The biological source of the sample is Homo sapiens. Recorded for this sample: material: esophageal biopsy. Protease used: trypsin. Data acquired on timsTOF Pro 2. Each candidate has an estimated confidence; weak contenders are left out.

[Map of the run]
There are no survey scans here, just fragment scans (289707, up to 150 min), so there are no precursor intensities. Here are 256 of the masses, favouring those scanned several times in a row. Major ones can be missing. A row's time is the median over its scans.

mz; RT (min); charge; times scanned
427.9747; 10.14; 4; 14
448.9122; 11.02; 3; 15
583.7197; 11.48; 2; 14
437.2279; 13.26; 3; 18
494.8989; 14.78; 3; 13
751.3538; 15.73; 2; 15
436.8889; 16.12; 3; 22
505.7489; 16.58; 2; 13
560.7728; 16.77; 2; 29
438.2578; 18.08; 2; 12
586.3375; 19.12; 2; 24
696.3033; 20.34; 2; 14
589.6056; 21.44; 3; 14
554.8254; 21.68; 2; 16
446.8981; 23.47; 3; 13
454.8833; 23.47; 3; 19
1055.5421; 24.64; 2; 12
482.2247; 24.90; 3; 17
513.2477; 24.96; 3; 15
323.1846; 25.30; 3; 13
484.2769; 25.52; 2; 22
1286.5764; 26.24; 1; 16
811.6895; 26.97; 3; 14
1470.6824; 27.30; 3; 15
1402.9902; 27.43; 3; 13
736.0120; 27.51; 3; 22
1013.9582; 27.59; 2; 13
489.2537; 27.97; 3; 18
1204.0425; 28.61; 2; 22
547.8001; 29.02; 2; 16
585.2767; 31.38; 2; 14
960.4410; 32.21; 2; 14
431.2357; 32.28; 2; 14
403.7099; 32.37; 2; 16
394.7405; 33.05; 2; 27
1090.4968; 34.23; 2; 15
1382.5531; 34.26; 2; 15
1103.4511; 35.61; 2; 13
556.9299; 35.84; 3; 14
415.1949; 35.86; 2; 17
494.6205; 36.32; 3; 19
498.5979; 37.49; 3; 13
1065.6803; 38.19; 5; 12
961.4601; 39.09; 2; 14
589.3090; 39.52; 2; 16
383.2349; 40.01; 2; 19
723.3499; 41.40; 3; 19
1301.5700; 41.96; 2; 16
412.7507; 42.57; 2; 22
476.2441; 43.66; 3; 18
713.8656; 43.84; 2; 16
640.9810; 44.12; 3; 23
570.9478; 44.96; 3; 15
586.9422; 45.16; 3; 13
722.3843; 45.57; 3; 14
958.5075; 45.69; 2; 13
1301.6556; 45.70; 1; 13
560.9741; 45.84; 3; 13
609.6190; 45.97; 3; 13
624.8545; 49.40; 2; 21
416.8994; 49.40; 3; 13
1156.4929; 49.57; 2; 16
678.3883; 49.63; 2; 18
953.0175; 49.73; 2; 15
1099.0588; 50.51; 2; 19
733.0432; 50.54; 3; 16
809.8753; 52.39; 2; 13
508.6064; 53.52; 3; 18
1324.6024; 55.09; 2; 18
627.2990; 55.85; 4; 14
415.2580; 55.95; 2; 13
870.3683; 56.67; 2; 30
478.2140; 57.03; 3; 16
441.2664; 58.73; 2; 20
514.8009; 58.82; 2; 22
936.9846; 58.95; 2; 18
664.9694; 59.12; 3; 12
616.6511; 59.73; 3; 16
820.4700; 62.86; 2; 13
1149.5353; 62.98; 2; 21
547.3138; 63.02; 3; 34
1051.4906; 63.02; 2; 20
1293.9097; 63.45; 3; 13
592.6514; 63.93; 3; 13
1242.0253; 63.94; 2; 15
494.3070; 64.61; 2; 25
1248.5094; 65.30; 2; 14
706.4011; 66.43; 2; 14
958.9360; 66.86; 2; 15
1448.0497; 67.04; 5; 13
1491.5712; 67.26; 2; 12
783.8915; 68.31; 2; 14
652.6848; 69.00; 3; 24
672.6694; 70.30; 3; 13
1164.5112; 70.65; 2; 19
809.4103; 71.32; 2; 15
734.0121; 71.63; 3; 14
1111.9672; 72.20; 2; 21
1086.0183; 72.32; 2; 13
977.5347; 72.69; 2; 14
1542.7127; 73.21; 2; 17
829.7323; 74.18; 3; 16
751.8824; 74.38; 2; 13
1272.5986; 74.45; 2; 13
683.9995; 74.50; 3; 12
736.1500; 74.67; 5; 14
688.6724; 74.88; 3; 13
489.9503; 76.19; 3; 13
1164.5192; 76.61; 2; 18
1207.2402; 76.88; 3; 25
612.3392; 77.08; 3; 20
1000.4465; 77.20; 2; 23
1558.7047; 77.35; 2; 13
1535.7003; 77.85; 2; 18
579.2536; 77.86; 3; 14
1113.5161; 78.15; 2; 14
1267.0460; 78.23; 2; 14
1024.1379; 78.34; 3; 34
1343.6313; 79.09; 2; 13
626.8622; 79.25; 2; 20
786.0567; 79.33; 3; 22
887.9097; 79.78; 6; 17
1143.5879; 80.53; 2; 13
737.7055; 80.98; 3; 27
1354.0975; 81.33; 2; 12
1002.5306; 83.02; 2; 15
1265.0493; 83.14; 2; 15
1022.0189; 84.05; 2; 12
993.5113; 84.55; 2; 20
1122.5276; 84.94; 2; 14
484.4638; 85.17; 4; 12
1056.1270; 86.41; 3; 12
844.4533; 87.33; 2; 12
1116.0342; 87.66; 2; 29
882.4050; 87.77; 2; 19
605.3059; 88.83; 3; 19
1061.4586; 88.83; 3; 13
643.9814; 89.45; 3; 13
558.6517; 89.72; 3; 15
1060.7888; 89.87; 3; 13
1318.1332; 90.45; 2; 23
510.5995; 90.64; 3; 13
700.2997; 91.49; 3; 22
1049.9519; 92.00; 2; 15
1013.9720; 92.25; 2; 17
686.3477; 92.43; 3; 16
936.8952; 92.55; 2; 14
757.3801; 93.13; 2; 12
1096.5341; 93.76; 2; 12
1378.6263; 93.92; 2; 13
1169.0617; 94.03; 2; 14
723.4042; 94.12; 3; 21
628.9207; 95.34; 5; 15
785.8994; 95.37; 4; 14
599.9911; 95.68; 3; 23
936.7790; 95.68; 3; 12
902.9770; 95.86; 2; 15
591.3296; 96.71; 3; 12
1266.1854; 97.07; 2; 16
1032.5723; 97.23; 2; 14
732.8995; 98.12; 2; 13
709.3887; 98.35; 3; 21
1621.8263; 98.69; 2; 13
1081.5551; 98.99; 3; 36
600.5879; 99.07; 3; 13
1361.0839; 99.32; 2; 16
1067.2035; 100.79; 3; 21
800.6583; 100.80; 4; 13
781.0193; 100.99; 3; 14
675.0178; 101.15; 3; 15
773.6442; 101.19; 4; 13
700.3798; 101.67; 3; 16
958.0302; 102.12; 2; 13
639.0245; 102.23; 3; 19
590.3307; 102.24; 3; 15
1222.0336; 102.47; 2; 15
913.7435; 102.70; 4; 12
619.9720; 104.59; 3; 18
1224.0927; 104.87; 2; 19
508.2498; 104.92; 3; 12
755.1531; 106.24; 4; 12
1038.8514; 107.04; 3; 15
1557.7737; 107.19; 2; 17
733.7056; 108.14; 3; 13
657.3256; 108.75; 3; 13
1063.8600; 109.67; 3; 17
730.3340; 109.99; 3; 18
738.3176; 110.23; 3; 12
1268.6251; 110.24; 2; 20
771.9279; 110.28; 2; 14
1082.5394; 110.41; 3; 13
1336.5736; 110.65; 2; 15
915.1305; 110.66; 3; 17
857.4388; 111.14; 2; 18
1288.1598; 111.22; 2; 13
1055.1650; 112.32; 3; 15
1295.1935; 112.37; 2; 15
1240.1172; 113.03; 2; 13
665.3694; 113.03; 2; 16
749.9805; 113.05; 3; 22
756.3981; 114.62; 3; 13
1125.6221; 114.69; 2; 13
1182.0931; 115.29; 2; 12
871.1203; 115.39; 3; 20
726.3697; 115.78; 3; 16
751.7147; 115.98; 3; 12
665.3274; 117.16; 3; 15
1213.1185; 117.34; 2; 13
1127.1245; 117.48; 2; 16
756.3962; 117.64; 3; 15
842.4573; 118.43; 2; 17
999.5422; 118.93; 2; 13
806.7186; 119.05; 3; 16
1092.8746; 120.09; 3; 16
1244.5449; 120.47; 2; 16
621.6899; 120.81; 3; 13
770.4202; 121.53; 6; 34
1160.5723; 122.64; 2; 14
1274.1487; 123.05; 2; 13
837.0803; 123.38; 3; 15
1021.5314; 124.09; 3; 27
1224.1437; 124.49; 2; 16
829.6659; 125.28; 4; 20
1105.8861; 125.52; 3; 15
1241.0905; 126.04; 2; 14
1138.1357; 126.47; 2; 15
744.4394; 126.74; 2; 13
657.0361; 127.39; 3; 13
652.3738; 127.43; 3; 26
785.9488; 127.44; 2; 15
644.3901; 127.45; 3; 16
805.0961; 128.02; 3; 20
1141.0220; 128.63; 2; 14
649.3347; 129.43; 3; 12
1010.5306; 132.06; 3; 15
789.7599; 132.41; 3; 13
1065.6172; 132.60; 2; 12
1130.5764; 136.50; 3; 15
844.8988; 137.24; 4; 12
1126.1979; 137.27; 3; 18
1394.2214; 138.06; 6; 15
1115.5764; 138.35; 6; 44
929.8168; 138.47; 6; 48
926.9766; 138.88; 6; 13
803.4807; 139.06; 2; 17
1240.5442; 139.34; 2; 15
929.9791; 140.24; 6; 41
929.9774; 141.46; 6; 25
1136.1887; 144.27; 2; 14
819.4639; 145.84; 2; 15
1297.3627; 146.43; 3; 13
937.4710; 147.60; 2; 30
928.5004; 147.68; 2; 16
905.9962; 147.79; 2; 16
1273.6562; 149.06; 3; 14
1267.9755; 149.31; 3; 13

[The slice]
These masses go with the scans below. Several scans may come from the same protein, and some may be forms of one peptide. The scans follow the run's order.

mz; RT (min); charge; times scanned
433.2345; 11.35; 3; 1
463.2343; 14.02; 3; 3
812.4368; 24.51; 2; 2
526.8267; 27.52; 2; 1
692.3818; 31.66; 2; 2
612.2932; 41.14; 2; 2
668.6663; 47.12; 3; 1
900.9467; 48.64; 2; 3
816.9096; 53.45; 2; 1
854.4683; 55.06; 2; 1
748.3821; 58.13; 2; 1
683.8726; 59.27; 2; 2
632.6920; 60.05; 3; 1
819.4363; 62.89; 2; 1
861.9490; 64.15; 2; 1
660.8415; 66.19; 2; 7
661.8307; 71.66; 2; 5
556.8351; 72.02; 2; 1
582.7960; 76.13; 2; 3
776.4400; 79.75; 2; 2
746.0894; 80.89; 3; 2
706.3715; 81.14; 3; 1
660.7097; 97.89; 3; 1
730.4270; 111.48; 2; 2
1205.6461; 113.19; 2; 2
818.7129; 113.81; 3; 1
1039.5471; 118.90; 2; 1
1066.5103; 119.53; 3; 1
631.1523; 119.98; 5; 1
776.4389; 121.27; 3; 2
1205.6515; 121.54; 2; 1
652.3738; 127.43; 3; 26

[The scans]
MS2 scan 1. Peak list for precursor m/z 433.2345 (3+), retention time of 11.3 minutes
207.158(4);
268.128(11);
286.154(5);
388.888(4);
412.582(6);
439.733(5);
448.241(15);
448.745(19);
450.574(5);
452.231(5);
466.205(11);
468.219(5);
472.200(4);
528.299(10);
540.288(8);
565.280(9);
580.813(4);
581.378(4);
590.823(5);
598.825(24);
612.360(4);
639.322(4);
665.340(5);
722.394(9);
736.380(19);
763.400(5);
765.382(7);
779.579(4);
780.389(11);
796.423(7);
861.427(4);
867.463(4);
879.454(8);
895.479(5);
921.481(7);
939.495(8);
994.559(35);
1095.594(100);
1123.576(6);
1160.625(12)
Sequences that fit:
  TTTVVGGHVDRR (firm)
Protein: Beta/gamma crystallin domain-containing protein 2 (CRYBG2, Q8N1P7)
Fragment matches:
439.733  y(8)-NH3++
448.241  y(8)++
598.825  y(11)++
665.340  y(5)-NH3
895.479  y(8)
1095.594  y(10)
1123.576  b(11)

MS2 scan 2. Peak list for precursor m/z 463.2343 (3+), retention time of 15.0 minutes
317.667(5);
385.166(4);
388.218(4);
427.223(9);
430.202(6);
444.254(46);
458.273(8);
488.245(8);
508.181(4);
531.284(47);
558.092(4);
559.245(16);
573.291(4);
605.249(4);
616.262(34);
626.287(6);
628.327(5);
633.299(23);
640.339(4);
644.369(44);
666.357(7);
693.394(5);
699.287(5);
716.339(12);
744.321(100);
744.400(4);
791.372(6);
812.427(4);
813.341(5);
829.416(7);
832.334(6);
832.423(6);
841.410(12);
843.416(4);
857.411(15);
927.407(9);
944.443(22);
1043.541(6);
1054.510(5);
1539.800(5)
Sequences that fit:
  ARSDEGQLSPATR (firm)
Protein: Plectin (PLEC, Q15149)
Fragment matches:
427.223  y(4)-NH3
430.202  b(4)
444.254  y(4)
531.284  y(5)
559.245  b(5)
616.262  b(6)
644.369  y(6)
744.321  b(7)
812.427  y(8)-NH3
829.416  a(8)
857.411  b(8)
927.407  b(9)-NH3
944.443  b(9)

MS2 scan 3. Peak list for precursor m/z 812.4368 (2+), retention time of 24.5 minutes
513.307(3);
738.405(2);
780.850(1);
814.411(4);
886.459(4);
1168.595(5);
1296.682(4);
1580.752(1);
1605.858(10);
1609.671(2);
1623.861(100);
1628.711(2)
Sequences that fit:
  EVVKGPGAPAASSPTQK (good)
Protein: Beta/gamma crystallin domain-containing protein 2 (CRYBG2, Q8N1P7)
Fragment matches:
513.307  b(5)
738.405  b(8)
886.459  y(9)
1168.595  y(13)
1296.682  y(14)
1623.861  prec

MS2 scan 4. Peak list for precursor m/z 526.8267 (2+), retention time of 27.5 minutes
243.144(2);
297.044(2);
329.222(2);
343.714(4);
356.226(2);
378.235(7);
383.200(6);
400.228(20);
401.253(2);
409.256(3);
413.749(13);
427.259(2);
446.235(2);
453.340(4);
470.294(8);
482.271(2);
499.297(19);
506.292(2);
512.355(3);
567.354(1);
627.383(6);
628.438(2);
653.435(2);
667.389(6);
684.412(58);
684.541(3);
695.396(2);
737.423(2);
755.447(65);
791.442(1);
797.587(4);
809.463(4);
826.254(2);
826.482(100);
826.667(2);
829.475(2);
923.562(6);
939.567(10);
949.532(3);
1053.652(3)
Sequences that fit:
  LLAAGKVPQR (firm)
Protein: Plectin (PLEC, Q15149)
Fragment matches:
356.226  int. AGKV
378.235  y(7)++
383.200  y(3)-NH3
400.228  y(3)
413.749  y(8)++
470.294  y(9)++
482.271  y(4)-NH3
499.297  y(4)
627.383  y(5)
653.435  b(7)
667.389  y(6)-NH3
684.412  y(6)
755.447  y(7)
809.463  y(8)-NH3
826.482  y(8)
939.567  y(9)

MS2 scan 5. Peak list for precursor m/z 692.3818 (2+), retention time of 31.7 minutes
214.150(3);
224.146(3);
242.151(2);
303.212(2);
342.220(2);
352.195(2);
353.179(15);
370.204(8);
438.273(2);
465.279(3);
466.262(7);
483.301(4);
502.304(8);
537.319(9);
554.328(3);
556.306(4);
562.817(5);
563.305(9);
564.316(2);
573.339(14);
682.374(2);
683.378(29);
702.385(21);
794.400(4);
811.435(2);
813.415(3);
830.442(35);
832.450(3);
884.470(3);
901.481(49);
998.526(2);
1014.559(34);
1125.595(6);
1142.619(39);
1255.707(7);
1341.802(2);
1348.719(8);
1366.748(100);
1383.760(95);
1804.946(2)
Sequences that fit:
  QLQLAQEAAQKR (firm)
Protein: Plectin (PLEC, Q15149)
Fragment matches:
214.150  a(2)
242.151  b(2)
303.212  y(2)
342.220  a(3)
352.195  b(3)-H2O
353.179  b(3)-NH3
370.204  b(3)
465.279  b(4)-H2O
466.262  b(4)-NH3
483.301  b(4)
502.304  y(4)
554.328  b(5)
556.306  y(5)-NH3
562.817  y(10)-H2O++
563.305  y(10)-NH3++
573.339  y(5)
682.374  b(6)
683.378  prec-H2O++
702.385  y(6)
794.400  b(7)-NH3
811.435  b(7)
813.415  y(7)-NH3
830.442  y(7)
884.470  y(8)-NH3
901.481  y(8)
1014.559  y(9)
1125.595  y(10)-NH3
1142.619  y(10)
1255.707  y(11)
1383.760  prec

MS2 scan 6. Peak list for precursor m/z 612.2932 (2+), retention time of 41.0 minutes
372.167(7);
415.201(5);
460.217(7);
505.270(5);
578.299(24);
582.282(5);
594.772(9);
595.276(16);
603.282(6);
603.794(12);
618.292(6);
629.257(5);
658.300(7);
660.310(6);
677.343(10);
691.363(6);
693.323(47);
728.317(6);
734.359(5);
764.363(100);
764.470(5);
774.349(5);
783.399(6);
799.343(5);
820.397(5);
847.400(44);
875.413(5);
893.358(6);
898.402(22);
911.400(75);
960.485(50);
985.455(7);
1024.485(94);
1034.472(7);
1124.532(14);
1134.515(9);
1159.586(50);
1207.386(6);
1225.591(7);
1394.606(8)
Sequences that fit:
  AQLM(+15.99)ADFQAGR (firm)
Protein: Plectin (PLEC, Q15149)
Fragment matches:
460.217  b(4)
578.299  y(5)
582.282  b(6)-CH4SO
603.282  prec-H2O++
629.257  b(6)-NH3
693.323  y(6)
764.363  y(7)
847.400  y(8)-CH4SO
911.400  y(8)
960.485  y(9)-CH4SO
1024.485  y(9)
1134.515  y(10)-H2O

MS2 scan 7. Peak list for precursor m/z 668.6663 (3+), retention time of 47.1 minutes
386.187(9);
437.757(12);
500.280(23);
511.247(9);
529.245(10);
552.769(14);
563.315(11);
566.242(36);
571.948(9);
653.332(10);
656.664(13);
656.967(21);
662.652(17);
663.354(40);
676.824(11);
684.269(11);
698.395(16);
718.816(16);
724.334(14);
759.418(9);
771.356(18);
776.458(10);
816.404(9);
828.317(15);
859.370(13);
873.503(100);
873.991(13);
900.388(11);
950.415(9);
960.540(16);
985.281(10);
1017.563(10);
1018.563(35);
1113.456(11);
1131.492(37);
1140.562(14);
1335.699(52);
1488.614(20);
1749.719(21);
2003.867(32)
Sequences that fit:
  QDKGVQDSEGSPISSLTQK (good)
Protein: Beta/gamma crystallin domain-containing protein 2 (CRYBG2, Q8N1P7)
Fragment matches:
386.187  b(7)++
500.280  y(10)-H2O++
511.247  b(5)-NH3
566.242  b(11)++
662.652  prec-H2O+++
663.354  y(6)
759.418  y(7)-NH3
771.356  b(7)
776.458  y(7)
873.503  y(8)
960.540  y(9)
1017.563  y(10)
1131.492  b(11)

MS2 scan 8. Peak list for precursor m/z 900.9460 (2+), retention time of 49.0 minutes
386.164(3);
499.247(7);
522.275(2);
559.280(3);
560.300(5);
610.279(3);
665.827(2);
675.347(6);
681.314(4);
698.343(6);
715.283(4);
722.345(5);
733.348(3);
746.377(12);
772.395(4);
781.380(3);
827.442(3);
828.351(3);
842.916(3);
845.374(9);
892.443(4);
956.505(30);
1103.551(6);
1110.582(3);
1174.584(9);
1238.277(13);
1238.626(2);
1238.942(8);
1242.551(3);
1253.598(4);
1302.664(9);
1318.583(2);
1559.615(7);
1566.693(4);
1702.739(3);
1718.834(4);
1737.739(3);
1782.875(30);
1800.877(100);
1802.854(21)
Sequences that fit:
  QEQIQAM(+15.99)PLADSQAVR (firm)
Protein: Plectin (PLEC, Q15149)
Fragment matches:
386.164  b(3)
499.247  b(4)
610.279  b(5)-NH3
675.347  y(6)
681.314  b(6)-NH3
698.343  b(6)
746.377  y(7)
772.395  y(14)++
781.380  b(7)-CH4SO
828.351  b(7)-NH3
845.374  b(7)
892.443  prec-NH3++
956.505  y(9)
1103.551  y(10)
1110.582  y(11)-CH4SO
1174.584  y(11)
1302.664  y(12)
1800.877  prec

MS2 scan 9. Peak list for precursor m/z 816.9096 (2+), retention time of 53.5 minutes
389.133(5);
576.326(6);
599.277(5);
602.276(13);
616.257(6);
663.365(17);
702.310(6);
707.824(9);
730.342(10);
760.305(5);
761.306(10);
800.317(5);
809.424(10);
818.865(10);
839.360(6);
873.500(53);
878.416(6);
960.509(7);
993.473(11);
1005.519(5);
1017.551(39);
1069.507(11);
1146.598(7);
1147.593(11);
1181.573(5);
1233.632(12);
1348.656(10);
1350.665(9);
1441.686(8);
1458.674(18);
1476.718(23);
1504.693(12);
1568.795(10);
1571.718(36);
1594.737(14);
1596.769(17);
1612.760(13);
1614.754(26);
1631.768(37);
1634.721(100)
Compared with scan 7, this peptide measures about 371.17 Da lighter. The peaks in common include that scan's y(6), y(8) and y(10). Shifted by that mass: that scan's b(11) to 760.305 (b(8) here).
Sequences that fit:
  GVQDSEGSPISSLTQK (firm)
Protein: Beta/gamma crystallin domain-containing protein 2 (CRYBG2, Q8N1P7)
Fragment matches:
576.326  y(5)
616.257  b(6)
663.365  y(6)
730.342  y(14)-NH3++
760.305  b(8)
839.360  b(9)-H2O
873.500  y(8)
1017.551  y(10)
1146.598  y(11)
1233.632  y(12)
1348.656  y(13)
1476.718  y(14)

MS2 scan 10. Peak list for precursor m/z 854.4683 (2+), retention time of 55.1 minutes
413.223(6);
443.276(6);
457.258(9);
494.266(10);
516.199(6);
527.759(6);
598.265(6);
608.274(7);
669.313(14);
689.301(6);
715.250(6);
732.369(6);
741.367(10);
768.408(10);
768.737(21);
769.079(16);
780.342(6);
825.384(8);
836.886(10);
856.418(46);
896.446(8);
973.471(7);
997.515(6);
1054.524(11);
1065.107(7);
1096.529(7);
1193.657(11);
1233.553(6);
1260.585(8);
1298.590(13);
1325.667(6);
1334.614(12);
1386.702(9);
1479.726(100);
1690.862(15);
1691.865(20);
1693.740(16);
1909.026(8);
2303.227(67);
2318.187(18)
Sequences that fit: unknown

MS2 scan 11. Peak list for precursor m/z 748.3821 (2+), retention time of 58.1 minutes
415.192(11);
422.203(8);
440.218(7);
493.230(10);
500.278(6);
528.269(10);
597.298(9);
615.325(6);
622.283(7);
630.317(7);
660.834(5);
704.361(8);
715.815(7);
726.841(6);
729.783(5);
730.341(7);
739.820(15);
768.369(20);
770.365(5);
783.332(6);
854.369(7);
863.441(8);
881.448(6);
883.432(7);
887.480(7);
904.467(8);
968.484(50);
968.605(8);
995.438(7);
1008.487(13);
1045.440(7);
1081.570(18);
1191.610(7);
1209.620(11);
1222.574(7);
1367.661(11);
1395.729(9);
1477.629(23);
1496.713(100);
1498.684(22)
Sequences that fit:
  TGQQISLFQAM(+15.99)QK (firm)
Protein: Plectin (PLEC, Q15149) (or a close relative)
Fragment matches:
415.192  b(4)
422.203  y(3)
500.278  a(5)
528.269  b(5)
597.298  b(6)-H2O
660.834  y(11)-NH3++
768.369  y(6)
881.448  y(7)
968.484  y(8)
1081.570  y(9)
1191.610  y(10)-H2O
1209.620  y(10)

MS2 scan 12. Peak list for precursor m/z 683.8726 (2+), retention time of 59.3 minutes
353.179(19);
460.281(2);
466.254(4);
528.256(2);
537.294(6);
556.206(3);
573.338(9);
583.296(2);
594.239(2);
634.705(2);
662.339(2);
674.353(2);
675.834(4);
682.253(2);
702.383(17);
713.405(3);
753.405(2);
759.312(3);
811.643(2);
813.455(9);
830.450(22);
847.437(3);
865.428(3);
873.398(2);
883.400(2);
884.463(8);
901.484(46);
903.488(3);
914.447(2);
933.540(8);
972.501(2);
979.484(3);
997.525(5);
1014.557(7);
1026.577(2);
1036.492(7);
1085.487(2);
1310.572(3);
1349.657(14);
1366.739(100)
Relative to scan 5, this peptide measures about 17.02 Da lighter. The peaks in common include that scan's y(5), y(6), y(7), y(8) and y(9). Shifted by that mass: scan 5's b(3) to 353.179.
Sequences that fit:
  (-17.03)-QLQLAQEAAQKR (firm)
Protein: Plectin (PLEC, Q15149)
Fragment matches:
353.179  b(3)
466.254  b(4)
537.294  b(5)
573.338  y(5)
702.383  y(6)
830.450  y(7)
847.437  b(8)-H2O
865.428  b(8)
884.463  y(8)-NH3
901.484  y(8)
997.525  y(9)-NH3
1014.557  y(9)

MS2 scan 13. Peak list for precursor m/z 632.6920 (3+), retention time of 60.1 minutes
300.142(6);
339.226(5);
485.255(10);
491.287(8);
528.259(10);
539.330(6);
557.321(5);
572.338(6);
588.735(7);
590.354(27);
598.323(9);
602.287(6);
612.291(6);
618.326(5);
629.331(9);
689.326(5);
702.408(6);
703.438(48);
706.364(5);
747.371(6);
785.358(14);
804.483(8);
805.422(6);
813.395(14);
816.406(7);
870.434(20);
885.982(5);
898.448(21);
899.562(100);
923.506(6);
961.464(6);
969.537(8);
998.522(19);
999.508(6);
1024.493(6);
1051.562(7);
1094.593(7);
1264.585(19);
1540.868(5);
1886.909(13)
Sequences that fit:
  AGHFDKEIVPVLVSTRK (good)
Protein: Acetyl-CoA acetyltransferase, cytosolic (ACAT2, Q9BWD1)
Fragment matches:
491.287  y(4)
572.338  y(5)-H2O
590.354  y(5)
703.438  y(6)
785.358  b(7)
870.434  a(8)
898.448  b(8)
899.562  y(8)

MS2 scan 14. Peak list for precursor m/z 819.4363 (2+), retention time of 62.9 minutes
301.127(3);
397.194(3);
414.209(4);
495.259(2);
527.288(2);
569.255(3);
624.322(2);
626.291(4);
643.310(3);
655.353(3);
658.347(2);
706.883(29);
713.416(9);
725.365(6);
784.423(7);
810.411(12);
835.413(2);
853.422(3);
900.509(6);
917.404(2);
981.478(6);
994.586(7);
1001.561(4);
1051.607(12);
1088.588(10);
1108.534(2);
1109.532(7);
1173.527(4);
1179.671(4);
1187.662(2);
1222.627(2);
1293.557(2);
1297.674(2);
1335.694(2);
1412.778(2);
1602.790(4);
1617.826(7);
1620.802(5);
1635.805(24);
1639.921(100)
Sequences that fit:
  EETVQGPIAPATSLPK (good)
Protein: Beta/gamma crystallin domain-containing protein 2 (CRYBG2, Q8N1P7)
Fragment matches:
569.255  b(5)-H2O
713.416  y(7)
994.586  y(10)
1051.607  y(11)
1179.671  y(12)
Likely interfering peptide: WNLLQQQTTTTSSK/2 at m/z 818.41, with b(2) 301.127, y(6) 624.322, b(5) 655.353, y(7) 725.365, y(8) 853.422, y(9) 981.478, y(11) 1222.627

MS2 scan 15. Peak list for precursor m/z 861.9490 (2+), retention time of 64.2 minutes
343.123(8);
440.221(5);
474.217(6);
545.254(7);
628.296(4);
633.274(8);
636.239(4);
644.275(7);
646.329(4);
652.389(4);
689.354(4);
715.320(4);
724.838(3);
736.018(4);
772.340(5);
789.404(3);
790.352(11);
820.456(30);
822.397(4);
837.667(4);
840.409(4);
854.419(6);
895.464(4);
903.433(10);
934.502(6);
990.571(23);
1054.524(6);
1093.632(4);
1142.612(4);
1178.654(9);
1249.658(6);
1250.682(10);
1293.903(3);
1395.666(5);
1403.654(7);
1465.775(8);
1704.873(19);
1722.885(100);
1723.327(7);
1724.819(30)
Sequences that fit:
  DSSALASTGIPASAHLPK (good)
Protein: Beta/gamma crystallin domain-containing protein 2 (CRYBG2, Q8N1P7)
Fragment matches:
343.123  b(4)-H2O
474.217  b(5)
545.254  b(6)
652.389  y(6)
715.320  b(8)-H2O
772.340  b(9)-H2O
790.352  b(9)
820.456  y(8)
903.433  b(10)
990.571  y(10)
1178.654  y(12)
1722.885  prec

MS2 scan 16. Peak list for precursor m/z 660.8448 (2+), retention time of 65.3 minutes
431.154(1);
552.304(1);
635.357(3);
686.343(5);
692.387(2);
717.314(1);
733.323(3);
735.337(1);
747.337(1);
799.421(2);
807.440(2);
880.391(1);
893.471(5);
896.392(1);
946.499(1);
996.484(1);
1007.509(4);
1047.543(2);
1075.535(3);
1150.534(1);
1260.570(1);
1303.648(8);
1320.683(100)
Sequences that fit:
  RLTAEDLFEAR (good)
Protein: Plectin (PLEC, Q15149)
Fragment matches:
635.357  y(5)
686.343  b(6)
799.421  b(7)
946.499  b(8)
1047.543  a(9)
1075.535  b(9)
1320.683  prec

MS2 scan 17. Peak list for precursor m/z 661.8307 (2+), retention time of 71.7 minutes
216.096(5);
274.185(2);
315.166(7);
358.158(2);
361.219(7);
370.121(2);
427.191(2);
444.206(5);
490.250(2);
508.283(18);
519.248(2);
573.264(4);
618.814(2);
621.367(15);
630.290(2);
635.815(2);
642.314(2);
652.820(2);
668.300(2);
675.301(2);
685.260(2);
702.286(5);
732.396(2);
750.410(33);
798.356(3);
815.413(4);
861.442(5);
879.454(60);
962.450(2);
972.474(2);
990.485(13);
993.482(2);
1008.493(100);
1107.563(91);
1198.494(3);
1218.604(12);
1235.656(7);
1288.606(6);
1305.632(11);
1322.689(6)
Sequences that fit:
  SQVEEELFSVR (firm)
Protein: Plectin (PLEC, Q15149)
Fragment matches:
216.096  b(2)
274.185  y(2)
315.166  b(3)
358.158  int. VEE
361.219  y(3)
444.206  b(4)
508.283  y(4)
621.367  y(5)
652.820  prec-H2O++
685.260  b(6)-NH3
702.286  b(6)
732.396  y(6)-H2O
750.410  y(6)
798.356  b(7)-NH3
861.442  y(7)-H2O
879.454  y(7)
962.450  b(8)
990.485  y(8)-H2O
1008.493  y(8)
1107.563  y(9)
1218.604  y(10)-NH3

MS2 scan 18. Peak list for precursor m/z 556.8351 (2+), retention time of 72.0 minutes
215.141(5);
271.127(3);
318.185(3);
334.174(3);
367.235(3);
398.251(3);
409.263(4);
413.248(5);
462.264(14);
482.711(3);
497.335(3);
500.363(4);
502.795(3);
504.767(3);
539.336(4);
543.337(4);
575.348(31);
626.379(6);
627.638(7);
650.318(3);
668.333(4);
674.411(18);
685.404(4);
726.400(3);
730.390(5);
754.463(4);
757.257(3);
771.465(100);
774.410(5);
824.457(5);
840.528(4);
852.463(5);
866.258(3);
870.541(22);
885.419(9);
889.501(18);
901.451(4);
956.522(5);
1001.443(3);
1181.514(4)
Sequences that fit:
  EIVPVLVSTR (firm)
Protein: Acetyl-CoA acetyltransferase, cytosolic (ACAT2, Q9BWD1)
Fragment matches:
215.141  a(2)
462.264  y(4)
575.348  y(5)
674.411  y(6)
771.465  y(7)
870.541  y(8)

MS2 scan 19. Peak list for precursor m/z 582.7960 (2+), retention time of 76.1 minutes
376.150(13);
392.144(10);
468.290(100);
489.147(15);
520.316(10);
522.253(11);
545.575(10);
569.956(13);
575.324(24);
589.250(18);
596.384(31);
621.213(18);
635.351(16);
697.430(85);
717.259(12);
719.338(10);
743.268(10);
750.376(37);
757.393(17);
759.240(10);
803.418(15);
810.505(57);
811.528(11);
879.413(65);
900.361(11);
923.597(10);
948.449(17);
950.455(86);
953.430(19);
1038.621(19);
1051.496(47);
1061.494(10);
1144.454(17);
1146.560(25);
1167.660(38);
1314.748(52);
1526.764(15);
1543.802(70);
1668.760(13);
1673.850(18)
Sequences that fit:
  LTAEDLFEAR (firm)
Protein: Plectin (PLEC, Q15149)
Fragment matches:
635.351  y(5)
750.376  y(6)
879.413  y(7)
950.455  y(8)
1051.496  y(9)
Likely interfering peptide: AEDNFEDIITKPPVR/3 at m/z 581.97, with y(4) 468.290, y(5) 596.384, y(6) 697.430, y(8) 923.597, y(9) 1038.621, y(13) 1543.802

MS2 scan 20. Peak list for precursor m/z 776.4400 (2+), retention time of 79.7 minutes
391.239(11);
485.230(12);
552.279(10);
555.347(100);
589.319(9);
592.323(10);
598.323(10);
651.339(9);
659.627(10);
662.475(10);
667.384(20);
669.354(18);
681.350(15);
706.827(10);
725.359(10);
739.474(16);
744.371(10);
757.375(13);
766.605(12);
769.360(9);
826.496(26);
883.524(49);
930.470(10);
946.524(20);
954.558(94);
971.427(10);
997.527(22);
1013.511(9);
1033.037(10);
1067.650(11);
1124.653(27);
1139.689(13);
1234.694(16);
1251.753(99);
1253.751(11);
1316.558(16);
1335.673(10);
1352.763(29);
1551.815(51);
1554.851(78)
Sequences that fit:
  EAVQGIAGSLAPPLTK (good)
Protein: Beta/gamma crystallin domain-containing protein 2 (CRYBG2, Q8N1P7)
Fragment matches:
485.230  b(5)
555.347  y(5)
598.323  b(6)
651.339  b(7)-H2O
667.384  y(14)-H2O++
669.354  b(7)
739.474  y(7)
826.496  y(8)
883.524  y(9)
954.558  y(10)
997.527  b(11)
1067.650  y(11)
1124.653  y(12)
1234.694  y(13)-H2O

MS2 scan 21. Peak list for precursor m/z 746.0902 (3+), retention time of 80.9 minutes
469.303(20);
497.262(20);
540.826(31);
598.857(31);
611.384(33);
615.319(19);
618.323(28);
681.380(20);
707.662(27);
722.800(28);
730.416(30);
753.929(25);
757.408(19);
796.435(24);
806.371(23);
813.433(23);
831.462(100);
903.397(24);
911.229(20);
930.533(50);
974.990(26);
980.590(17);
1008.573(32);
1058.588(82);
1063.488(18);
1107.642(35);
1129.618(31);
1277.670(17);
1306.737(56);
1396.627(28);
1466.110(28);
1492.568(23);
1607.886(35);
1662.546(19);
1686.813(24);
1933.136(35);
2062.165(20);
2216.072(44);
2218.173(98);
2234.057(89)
Sequences that fit:
  LKAGVAAPATQVAQVTLQSVQR (good)
Protein: Plectin (PLEC, Q15149)
Fragment matches:
611.384  b(7)
730.416  y(6)
753.929  b(16)++
831.462  y(7)
930.533  y(8)
1008.573  b(11)
1058.588  y(9)
1107.642  b(12)
1129.618  y(10)
1306.737  b(14)
1607.886  y(15)-H2O
2062.165  b(21)

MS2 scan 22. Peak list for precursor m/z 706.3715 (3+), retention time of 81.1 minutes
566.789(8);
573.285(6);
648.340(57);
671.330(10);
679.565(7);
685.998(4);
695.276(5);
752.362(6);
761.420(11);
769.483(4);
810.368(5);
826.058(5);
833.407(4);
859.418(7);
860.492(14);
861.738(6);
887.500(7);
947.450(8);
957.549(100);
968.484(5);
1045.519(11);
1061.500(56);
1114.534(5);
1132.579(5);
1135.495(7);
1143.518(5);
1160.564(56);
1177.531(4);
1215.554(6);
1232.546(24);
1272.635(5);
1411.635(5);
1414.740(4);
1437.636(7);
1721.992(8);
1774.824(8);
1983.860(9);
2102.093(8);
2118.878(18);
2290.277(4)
Sequences that fit:
  NKFVQNSENVPVLPFTQR (good)
Protein: Beta/gamma crystallin domain-containing protein 2 (CRYBG2, Q8N1P7)
Fragment matches:
648.340  y(5)
761.420  y(6)
860.492  y(7)
947.450  b(8)
957.549  y(8)
1061.500  b(9)
1143.518  b(10)-NH3
1160.564  b(10)

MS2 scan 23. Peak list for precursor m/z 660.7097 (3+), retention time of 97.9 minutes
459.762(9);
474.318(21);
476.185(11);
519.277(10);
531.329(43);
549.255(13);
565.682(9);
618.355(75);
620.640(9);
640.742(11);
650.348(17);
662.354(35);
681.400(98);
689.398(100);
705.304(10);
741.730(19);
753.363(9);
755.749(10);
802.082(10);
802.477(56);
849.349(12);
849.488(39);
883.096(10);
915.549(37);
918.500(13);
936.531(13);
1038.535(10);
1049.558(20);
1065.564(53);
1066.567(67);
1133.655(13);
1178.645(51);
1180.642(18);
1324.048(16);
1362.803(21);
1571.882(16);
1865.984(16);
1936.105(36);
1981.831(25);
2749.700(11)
Sequences that fit:
  SGLRAPVPASELLASGVLSR (good)
Protein: Plectin (PLEC, Q15149)
Fragment matches:
459.762  b(10)-H2O++
531.329  y(5)
618.355  y(6)
681.400  b(7)
689.398  y(7)
802.477  y(8)
849.488  b(9)
915.549  y(9)
918.500  b(10)-H2O
936.531  b(10)
1065.564  b(11)
1066.567  b(11) isotope
1178.645  b(12)

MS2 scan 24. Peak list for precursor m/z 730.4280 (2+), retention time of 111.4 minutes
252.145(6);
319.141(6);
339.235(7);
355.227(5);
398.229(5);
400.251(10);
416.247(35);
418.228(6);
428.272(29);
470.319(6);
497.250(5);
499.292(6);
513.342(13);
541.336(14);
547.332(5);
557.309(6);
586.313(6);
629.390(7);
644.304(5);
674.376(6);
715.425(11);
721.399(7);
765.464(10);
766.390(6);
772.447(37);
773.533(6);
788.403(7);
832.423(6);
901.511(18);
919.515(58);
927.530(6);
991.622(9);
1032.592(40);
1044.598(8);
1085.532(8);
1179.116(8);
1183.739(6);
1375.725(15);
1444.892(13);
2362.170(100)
Sequences that fit:
  LGGSLLFGSLVPTAK (good)
Protein: Beta/gamma crystallin domain-containing protein 2 (CRYBG2, Q8N1P7)
Fragment matches:
398.229  y(4)-H2O
416.247  y(4)
541.336  b(6)
715.425  y(7)
772.447  y(8)
901.511  y(9)-H2O
919.515  y(9)
927.530  b(10)-H2O
1032.592  y(10)
1044.598  b(11)

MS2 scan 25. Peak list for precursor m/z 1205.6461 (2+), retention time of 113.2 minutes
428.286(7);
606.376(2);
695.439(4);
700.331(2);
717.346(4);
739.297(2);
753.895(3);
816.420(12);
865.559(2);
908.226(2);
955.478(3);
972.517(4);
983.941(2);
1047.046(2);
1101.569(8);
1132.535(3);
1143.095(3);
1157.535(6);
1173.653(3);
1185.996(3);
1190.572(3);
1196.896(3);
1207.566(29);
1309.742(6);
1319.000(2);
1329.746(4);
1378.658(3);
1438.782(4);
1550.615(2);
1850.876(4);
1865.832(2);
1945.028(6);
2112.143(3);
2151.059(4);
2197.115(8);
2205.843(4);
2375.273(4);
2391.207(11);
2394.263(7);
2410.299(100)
Sequences that fit:
  IVSW(+15.99)SQVGVEPSIM(+15.99)GIGPIPAIK (speculative)
Protein: Acetyl-CoA acetyltransferase, cytosolic (ACAT2, Q9BWD1), if the peptide is right
Fragment matches:
428.286  y(4)
695.439  y(7)
700.331  b(6)-NH3
717.346  b(6)
816.420  b(7)
865.559  y(9)
955.478  b(9)-NH3
972.517  b(9)
1047.046  y(20)-H2O++
1101.569  b(10)
1173.653  prec-CH4SO++
1309.742  y(13)
1438.782  y(14)
2410.299  prec

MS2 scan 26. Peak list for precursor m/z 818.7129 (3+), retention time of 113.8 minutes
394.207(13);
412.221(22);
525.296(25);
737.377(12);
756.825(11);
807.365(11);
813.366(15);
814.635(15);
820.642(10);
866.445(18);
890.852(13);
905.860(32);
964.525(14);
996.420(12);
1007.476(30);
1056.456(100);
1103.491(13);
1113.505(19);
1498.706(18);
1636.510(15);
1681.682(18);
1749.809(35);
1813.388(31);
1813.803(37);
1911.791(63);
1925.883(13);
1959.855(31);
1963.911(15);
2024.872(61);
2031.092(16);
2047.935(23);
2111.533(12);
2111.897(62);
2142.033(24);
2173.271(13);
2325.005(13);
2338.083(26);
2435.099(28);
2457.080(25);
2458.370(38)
Sequences that fit:
  AGTLSITEFADM(+15.99)LSGNAGGFRS(+79.97)R (speculative)
  AGTLSITEFADM(+15.99)LS(+79.97)GNAGGFRSR (speculative)
Protein: Plectin (PLEC, Q15149), if the peptide is right
Fragment matches (first sequence):
525.296  b(6)-H2O
1007.476  y(19)-H3PO4++
1056.456  y(19)++
1813.803  y(17)-H3PO4
1911.791  y(17)
2024.872  y(18)
2111.897  y(19)

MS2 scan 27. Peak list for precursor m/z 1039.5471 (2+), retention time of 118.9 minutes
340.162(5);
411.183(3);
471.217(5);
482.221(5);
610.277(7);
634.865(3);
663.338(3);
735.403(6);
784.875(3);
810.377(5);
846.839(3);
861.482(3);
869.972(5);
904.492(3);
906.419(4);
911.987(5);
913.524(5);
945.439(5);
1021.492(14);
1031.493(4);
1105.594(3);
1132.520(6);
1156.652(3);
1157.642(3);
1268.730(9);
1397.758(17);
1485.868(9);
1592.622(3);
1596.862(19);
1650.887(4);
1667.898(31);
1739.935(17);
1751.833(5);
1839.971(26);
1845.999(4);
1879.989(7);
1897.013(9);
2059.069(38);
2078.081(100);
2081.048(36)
Sequences that fit:
  GIIRPGTAFELLEAQAATGY (good)
Protein: Plectin (PLEC, Q15149)
Fragment matches:
411.183  y(4)
482.221  y(5)
610.277  y(6)
634.865  b(12)++
869.972  b(17)++
906.419  y(9)-NH3
911.987  b(18)-NH3++
913.524  b(9)
1268.730  b(12)
1397.758  b(13)
1596.862  b(15)
1650.887  b(16)-NH3
1667.898  b(16)
1839.971  b(18)
1879.989  b(19)-NH3
1897.013  b(19)
2078.081  prec

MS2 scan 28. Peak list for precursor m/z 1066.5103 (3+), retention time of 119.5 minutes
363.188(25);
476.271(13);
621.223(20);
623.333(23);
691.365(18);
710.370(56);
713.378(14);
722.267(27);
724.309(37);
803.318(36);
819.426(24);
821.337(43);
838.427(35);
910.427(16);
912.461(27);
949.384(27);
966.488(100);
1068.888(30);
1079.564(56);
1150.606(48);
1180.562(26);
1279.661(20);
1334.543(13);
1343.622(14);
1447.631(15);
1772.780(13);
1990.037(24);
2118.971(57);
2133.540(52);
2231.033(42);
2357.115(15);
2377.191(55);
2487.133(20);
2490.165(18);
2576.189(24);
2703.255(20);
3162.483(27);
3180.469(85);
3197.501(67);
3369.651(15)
Sequences that fit:
  SEEM(+15.99)QTVQQEQLLQETQ(+0.98)ALQQSFLSEK (tentative)
  SEEM(+15.99)QTVQQEQLLQETQALQQSFLSEK at M+1 (tentative)
  SEEM(+15.99)QTVQQEQLLQ(+0.98)ETQALQQSFLSEK (speculative)
Protein: Plectin (PLEC, Q15149)
Fragment matches (first sequence):
363.188  y(3)
476.271  y(4)
621.223  b(5)
623.333  y(5)
710.370  y(6)
722.267  b(6)
803.318  b(7)-H2O
821.337  b(7)
838.427  y(7)
949.384  b(8)
966.488  y(8)
1079.564  y(9)
1150.606  y(10)
1180.562  y(20)-NH3++
1279.661  y(11)
1334.543  b(11)
1447.631  b(12)
2118.971  b(18)
2377.191  y(20)
3197.501  prec

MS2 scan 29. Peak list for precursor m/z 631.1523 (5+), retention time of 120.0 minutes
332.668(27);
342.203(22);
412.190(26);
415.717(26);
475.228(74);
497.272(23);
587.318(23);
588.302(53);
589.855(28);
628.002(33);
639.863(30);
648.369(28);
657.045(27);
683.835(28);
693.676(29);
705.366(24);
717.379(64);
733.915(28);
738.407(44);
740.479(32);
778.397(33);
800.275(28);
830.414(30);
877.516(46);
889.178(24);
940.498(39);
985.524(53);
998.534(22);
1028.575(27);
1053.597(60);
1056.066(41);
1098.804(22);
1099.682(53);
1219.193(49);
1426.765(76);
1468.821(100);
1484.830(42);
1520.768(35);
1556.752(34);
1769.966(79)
Sequences that fit: unidentified

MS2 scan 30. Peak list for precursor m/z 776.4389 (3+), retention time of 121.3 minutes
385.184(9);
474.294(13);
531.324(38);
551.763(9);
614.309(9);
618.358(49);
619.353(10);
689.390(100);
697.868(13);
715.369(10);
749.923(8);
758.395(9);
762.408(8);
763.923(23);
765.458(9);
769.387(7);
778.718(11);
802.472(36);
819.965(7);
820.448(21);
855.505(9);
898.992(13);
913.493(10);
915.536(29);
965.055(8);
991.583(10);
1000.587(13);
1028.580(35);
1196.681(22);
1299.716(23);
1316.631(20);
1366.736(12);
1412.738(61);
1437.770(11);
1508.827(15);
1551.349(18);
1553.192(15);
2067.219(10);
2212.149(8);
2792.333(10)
Relative to scan 23, this peptide measures about 347.19 Da heavier. Shared peaks include that scan's y(5), y(6), y(7) and y(8). Moved by the same mass: that scan's b(7) to 1028.580 (b(10) here), b(9) to 1196.681 (b(12) here), b(11) to 1412.738 (b(14) here).
Sequences that fit:
  LSFSGLRAPVPASELLASGVLSR (good)
Protein: Plectin (PLEC, Q15149)
Fragment matches:
474.294  y(4)
531.324  y(5)
618.358  y(6)
689.390  y(7)
697.868  b(14)-H2O++
802.472  y(8)
819.965  b(16)++
898.992  b(18)++
1000.587  a(10)
1028.580  b(10)
1196.681  b(12)
1299.716  y(13)
1412.738  b(14)
1508.827  b(15)-NH3

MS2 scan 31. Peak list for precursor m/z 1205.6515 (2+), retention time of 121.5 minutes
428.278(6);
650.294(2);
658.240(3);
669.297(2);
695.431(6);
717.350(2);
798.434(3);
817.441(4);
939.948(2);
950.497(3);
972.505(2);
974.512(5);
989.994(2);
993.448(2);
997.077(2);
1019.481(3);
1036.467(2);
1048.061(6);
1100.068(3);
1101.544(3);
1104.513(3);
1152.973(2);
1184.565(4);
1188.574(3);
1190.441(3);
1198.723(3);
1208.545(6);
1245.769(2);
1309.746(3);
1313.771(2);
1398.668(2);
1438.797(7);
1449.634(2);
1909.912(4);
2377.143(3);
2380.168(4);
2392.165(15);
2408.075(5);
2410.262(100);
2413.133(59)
Sequences that fit:
  IVSW(+15.99)SQVGVEPSIM(+15.99)GIGPIPAIK (speculative)
Protein: Acetyl-CoA acetyltransferase, cytosolic (ACAT2, Q9BWD1), if the peptide is right
Fragment matches:
428.278  y(4)
695.431  y(7)
717.350  b(6)
972.505  b(9)
1101.544  b(10)
1309.746  y(13)
1438.797  y(14)

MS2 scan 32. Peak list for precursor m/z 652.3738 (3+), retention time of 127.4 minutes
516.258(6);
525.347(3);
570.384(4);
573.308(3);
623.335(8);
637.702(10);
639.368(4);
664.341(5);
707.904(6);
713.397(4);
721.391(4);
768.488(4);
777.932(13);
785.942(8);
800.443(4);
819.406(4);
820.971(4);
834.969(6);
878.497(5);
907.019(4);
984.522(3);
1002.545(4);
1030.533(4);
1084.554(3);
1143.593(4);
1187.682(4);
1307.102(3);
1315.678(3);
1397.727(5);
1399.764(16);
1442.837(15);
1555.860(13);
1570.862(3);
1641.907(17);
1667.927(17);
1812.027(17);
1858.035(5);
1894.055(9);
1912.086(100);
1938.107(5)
Sequences that fit:
  SLLAWQSLRRDVQ(+0.98)LIR (tentative)
Protein: Plectin (PLEC, Q15149), if the peptide is right
Fragment matches:
713.397  b(12)++
777.932  b(13)++
785.942  y(12)++
1570.862  y(12)
1641.907  y(13)
1667.927  b(14)

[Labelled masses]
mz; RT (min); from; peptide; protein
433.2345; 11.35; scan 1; TTTVVGGHVDRR; CRYBG2
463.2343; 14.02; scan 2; ARSDEGQLSPATR; PLEC
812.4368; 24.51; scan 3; EVVKGPGAPAASSPTQK; CRYBG2
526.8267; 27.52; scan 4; LLAAGKVPQR; PLEC
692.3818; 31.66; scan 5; QLQLAQEAAQKR; PLEC
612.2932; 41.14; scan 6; AQLM(+15.99)ADFQAGR; PLEC
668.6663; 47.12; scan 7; QDKGVQDSEGSPISSLTQK; CRYBG2
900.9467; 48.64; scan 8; QEQIQAM(+15.99)PLADSQAVR; PLEC
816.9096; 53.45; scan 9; GVQDSEGSPISSLTQK; CRYBG2
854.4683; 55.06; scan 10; not assigned; -
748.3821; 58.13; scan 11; TGQQISLFQAM(+15.99)QK; PLEC (or a close relative)
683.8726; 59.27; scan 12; (-17.03)-QLQLAQEAAQKR; PLEC
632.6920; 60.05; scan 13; AGHFDKEIVPVLVSTRK; ACAT2
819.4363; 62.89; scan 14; EETVQGPIAPATSLPK; CRYBG2
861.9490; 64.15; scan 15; DSSALASTGIPASAHLPK; CRYBG2
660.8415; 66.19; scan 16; RLTAEDLFEAR; PLEC
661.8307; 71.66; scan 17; SQVEEELFSVR; PLEC
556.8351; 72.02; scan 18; EIVPVLVSTR; ACAT2
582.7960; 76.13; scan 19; LTAEDLFEAR; PLEC
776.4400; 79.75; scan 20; EAVQGIAGSLAPPLTK; CRYBG2
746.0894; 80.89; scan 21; LKAGVAAPATQVAQVTLQSVQR; PLEC
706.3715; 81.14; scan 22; NKFVQNSENVPVLPFTQR; CRYBG2
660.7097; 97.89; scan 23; SGLRAPVPASELLASGVLSR; PLEC
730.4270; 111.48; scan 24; LGGSLLFGSLVPTAK; CRYBG2
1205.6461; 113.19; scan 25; IVSW(+15.99)SQVGVEPSIM(+15.99)GIGPIPAIK (only a guess); ACAT2, if the peptide is right
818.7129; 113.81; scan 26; AGTLSITEFADM(+15.99)LSGNAGGFRS(+79.97)R (only a guess); PLEC, if the peptide is right
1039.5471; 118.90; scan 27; GIIRPGTAFELLEAQAATGY; PLEC
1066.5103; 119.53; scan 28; SEEM(+15.99)QTVQQEQLLQETQ(+0.98)ALQQSFLSEK (modification uncertain); PLEC
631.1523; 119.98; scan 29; not assigned; -
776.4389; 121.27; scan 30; LSFSGLRAPVPASELLASGVLSR; PLEC
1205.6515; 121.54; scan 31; IVSW(+15.99)SQVGVEPSIM(+15.99)GIGPIPAIK (only a guess); ACAT2, if the peptide is right
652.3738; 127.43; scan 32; SLLAWQSLRRDVQ(+0.98)LIR (only a guess); PLEC, if the peptide is right

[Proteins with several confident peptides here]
- Scans 1, 3, 7, 9, 14, 15, 20, 22 and 24: 9 peptides of Beta/gamma crystallin domain-containing protein 2 (CRYBG2, Q8N1P7). These scans cover residues 180-191, 287-304, 444-461, 496-512, 646-696 and 904-918 of its 1661 residues.
- Scans 2, 4, 5, 6, 8, 11, 12, 16, 17, 19, 21, 23, 27, 28 and 30: 14 peptides of Plectin (PLEC, Q15149). These scans cover residues 562-571, 629-650, 712-724, 1367-1382, 2172-2183, 2361-2371, 2610-2636, 2919-2931, 3440-3462, 3739-3749, 3783-3793 and 4093-4112 of its 4684 residues. 1 of the peptides could also come from a close relative. Scans 26 and 32 may belong here too.
- Scans 13 and 18: 2 peptides of Acetyl-CoA acetyltransferase, cytosolic (ACAT2, Q9BWD1). These scans cover residues 195-211 of its 397 residues. Scans 25 and 31 may belong here too.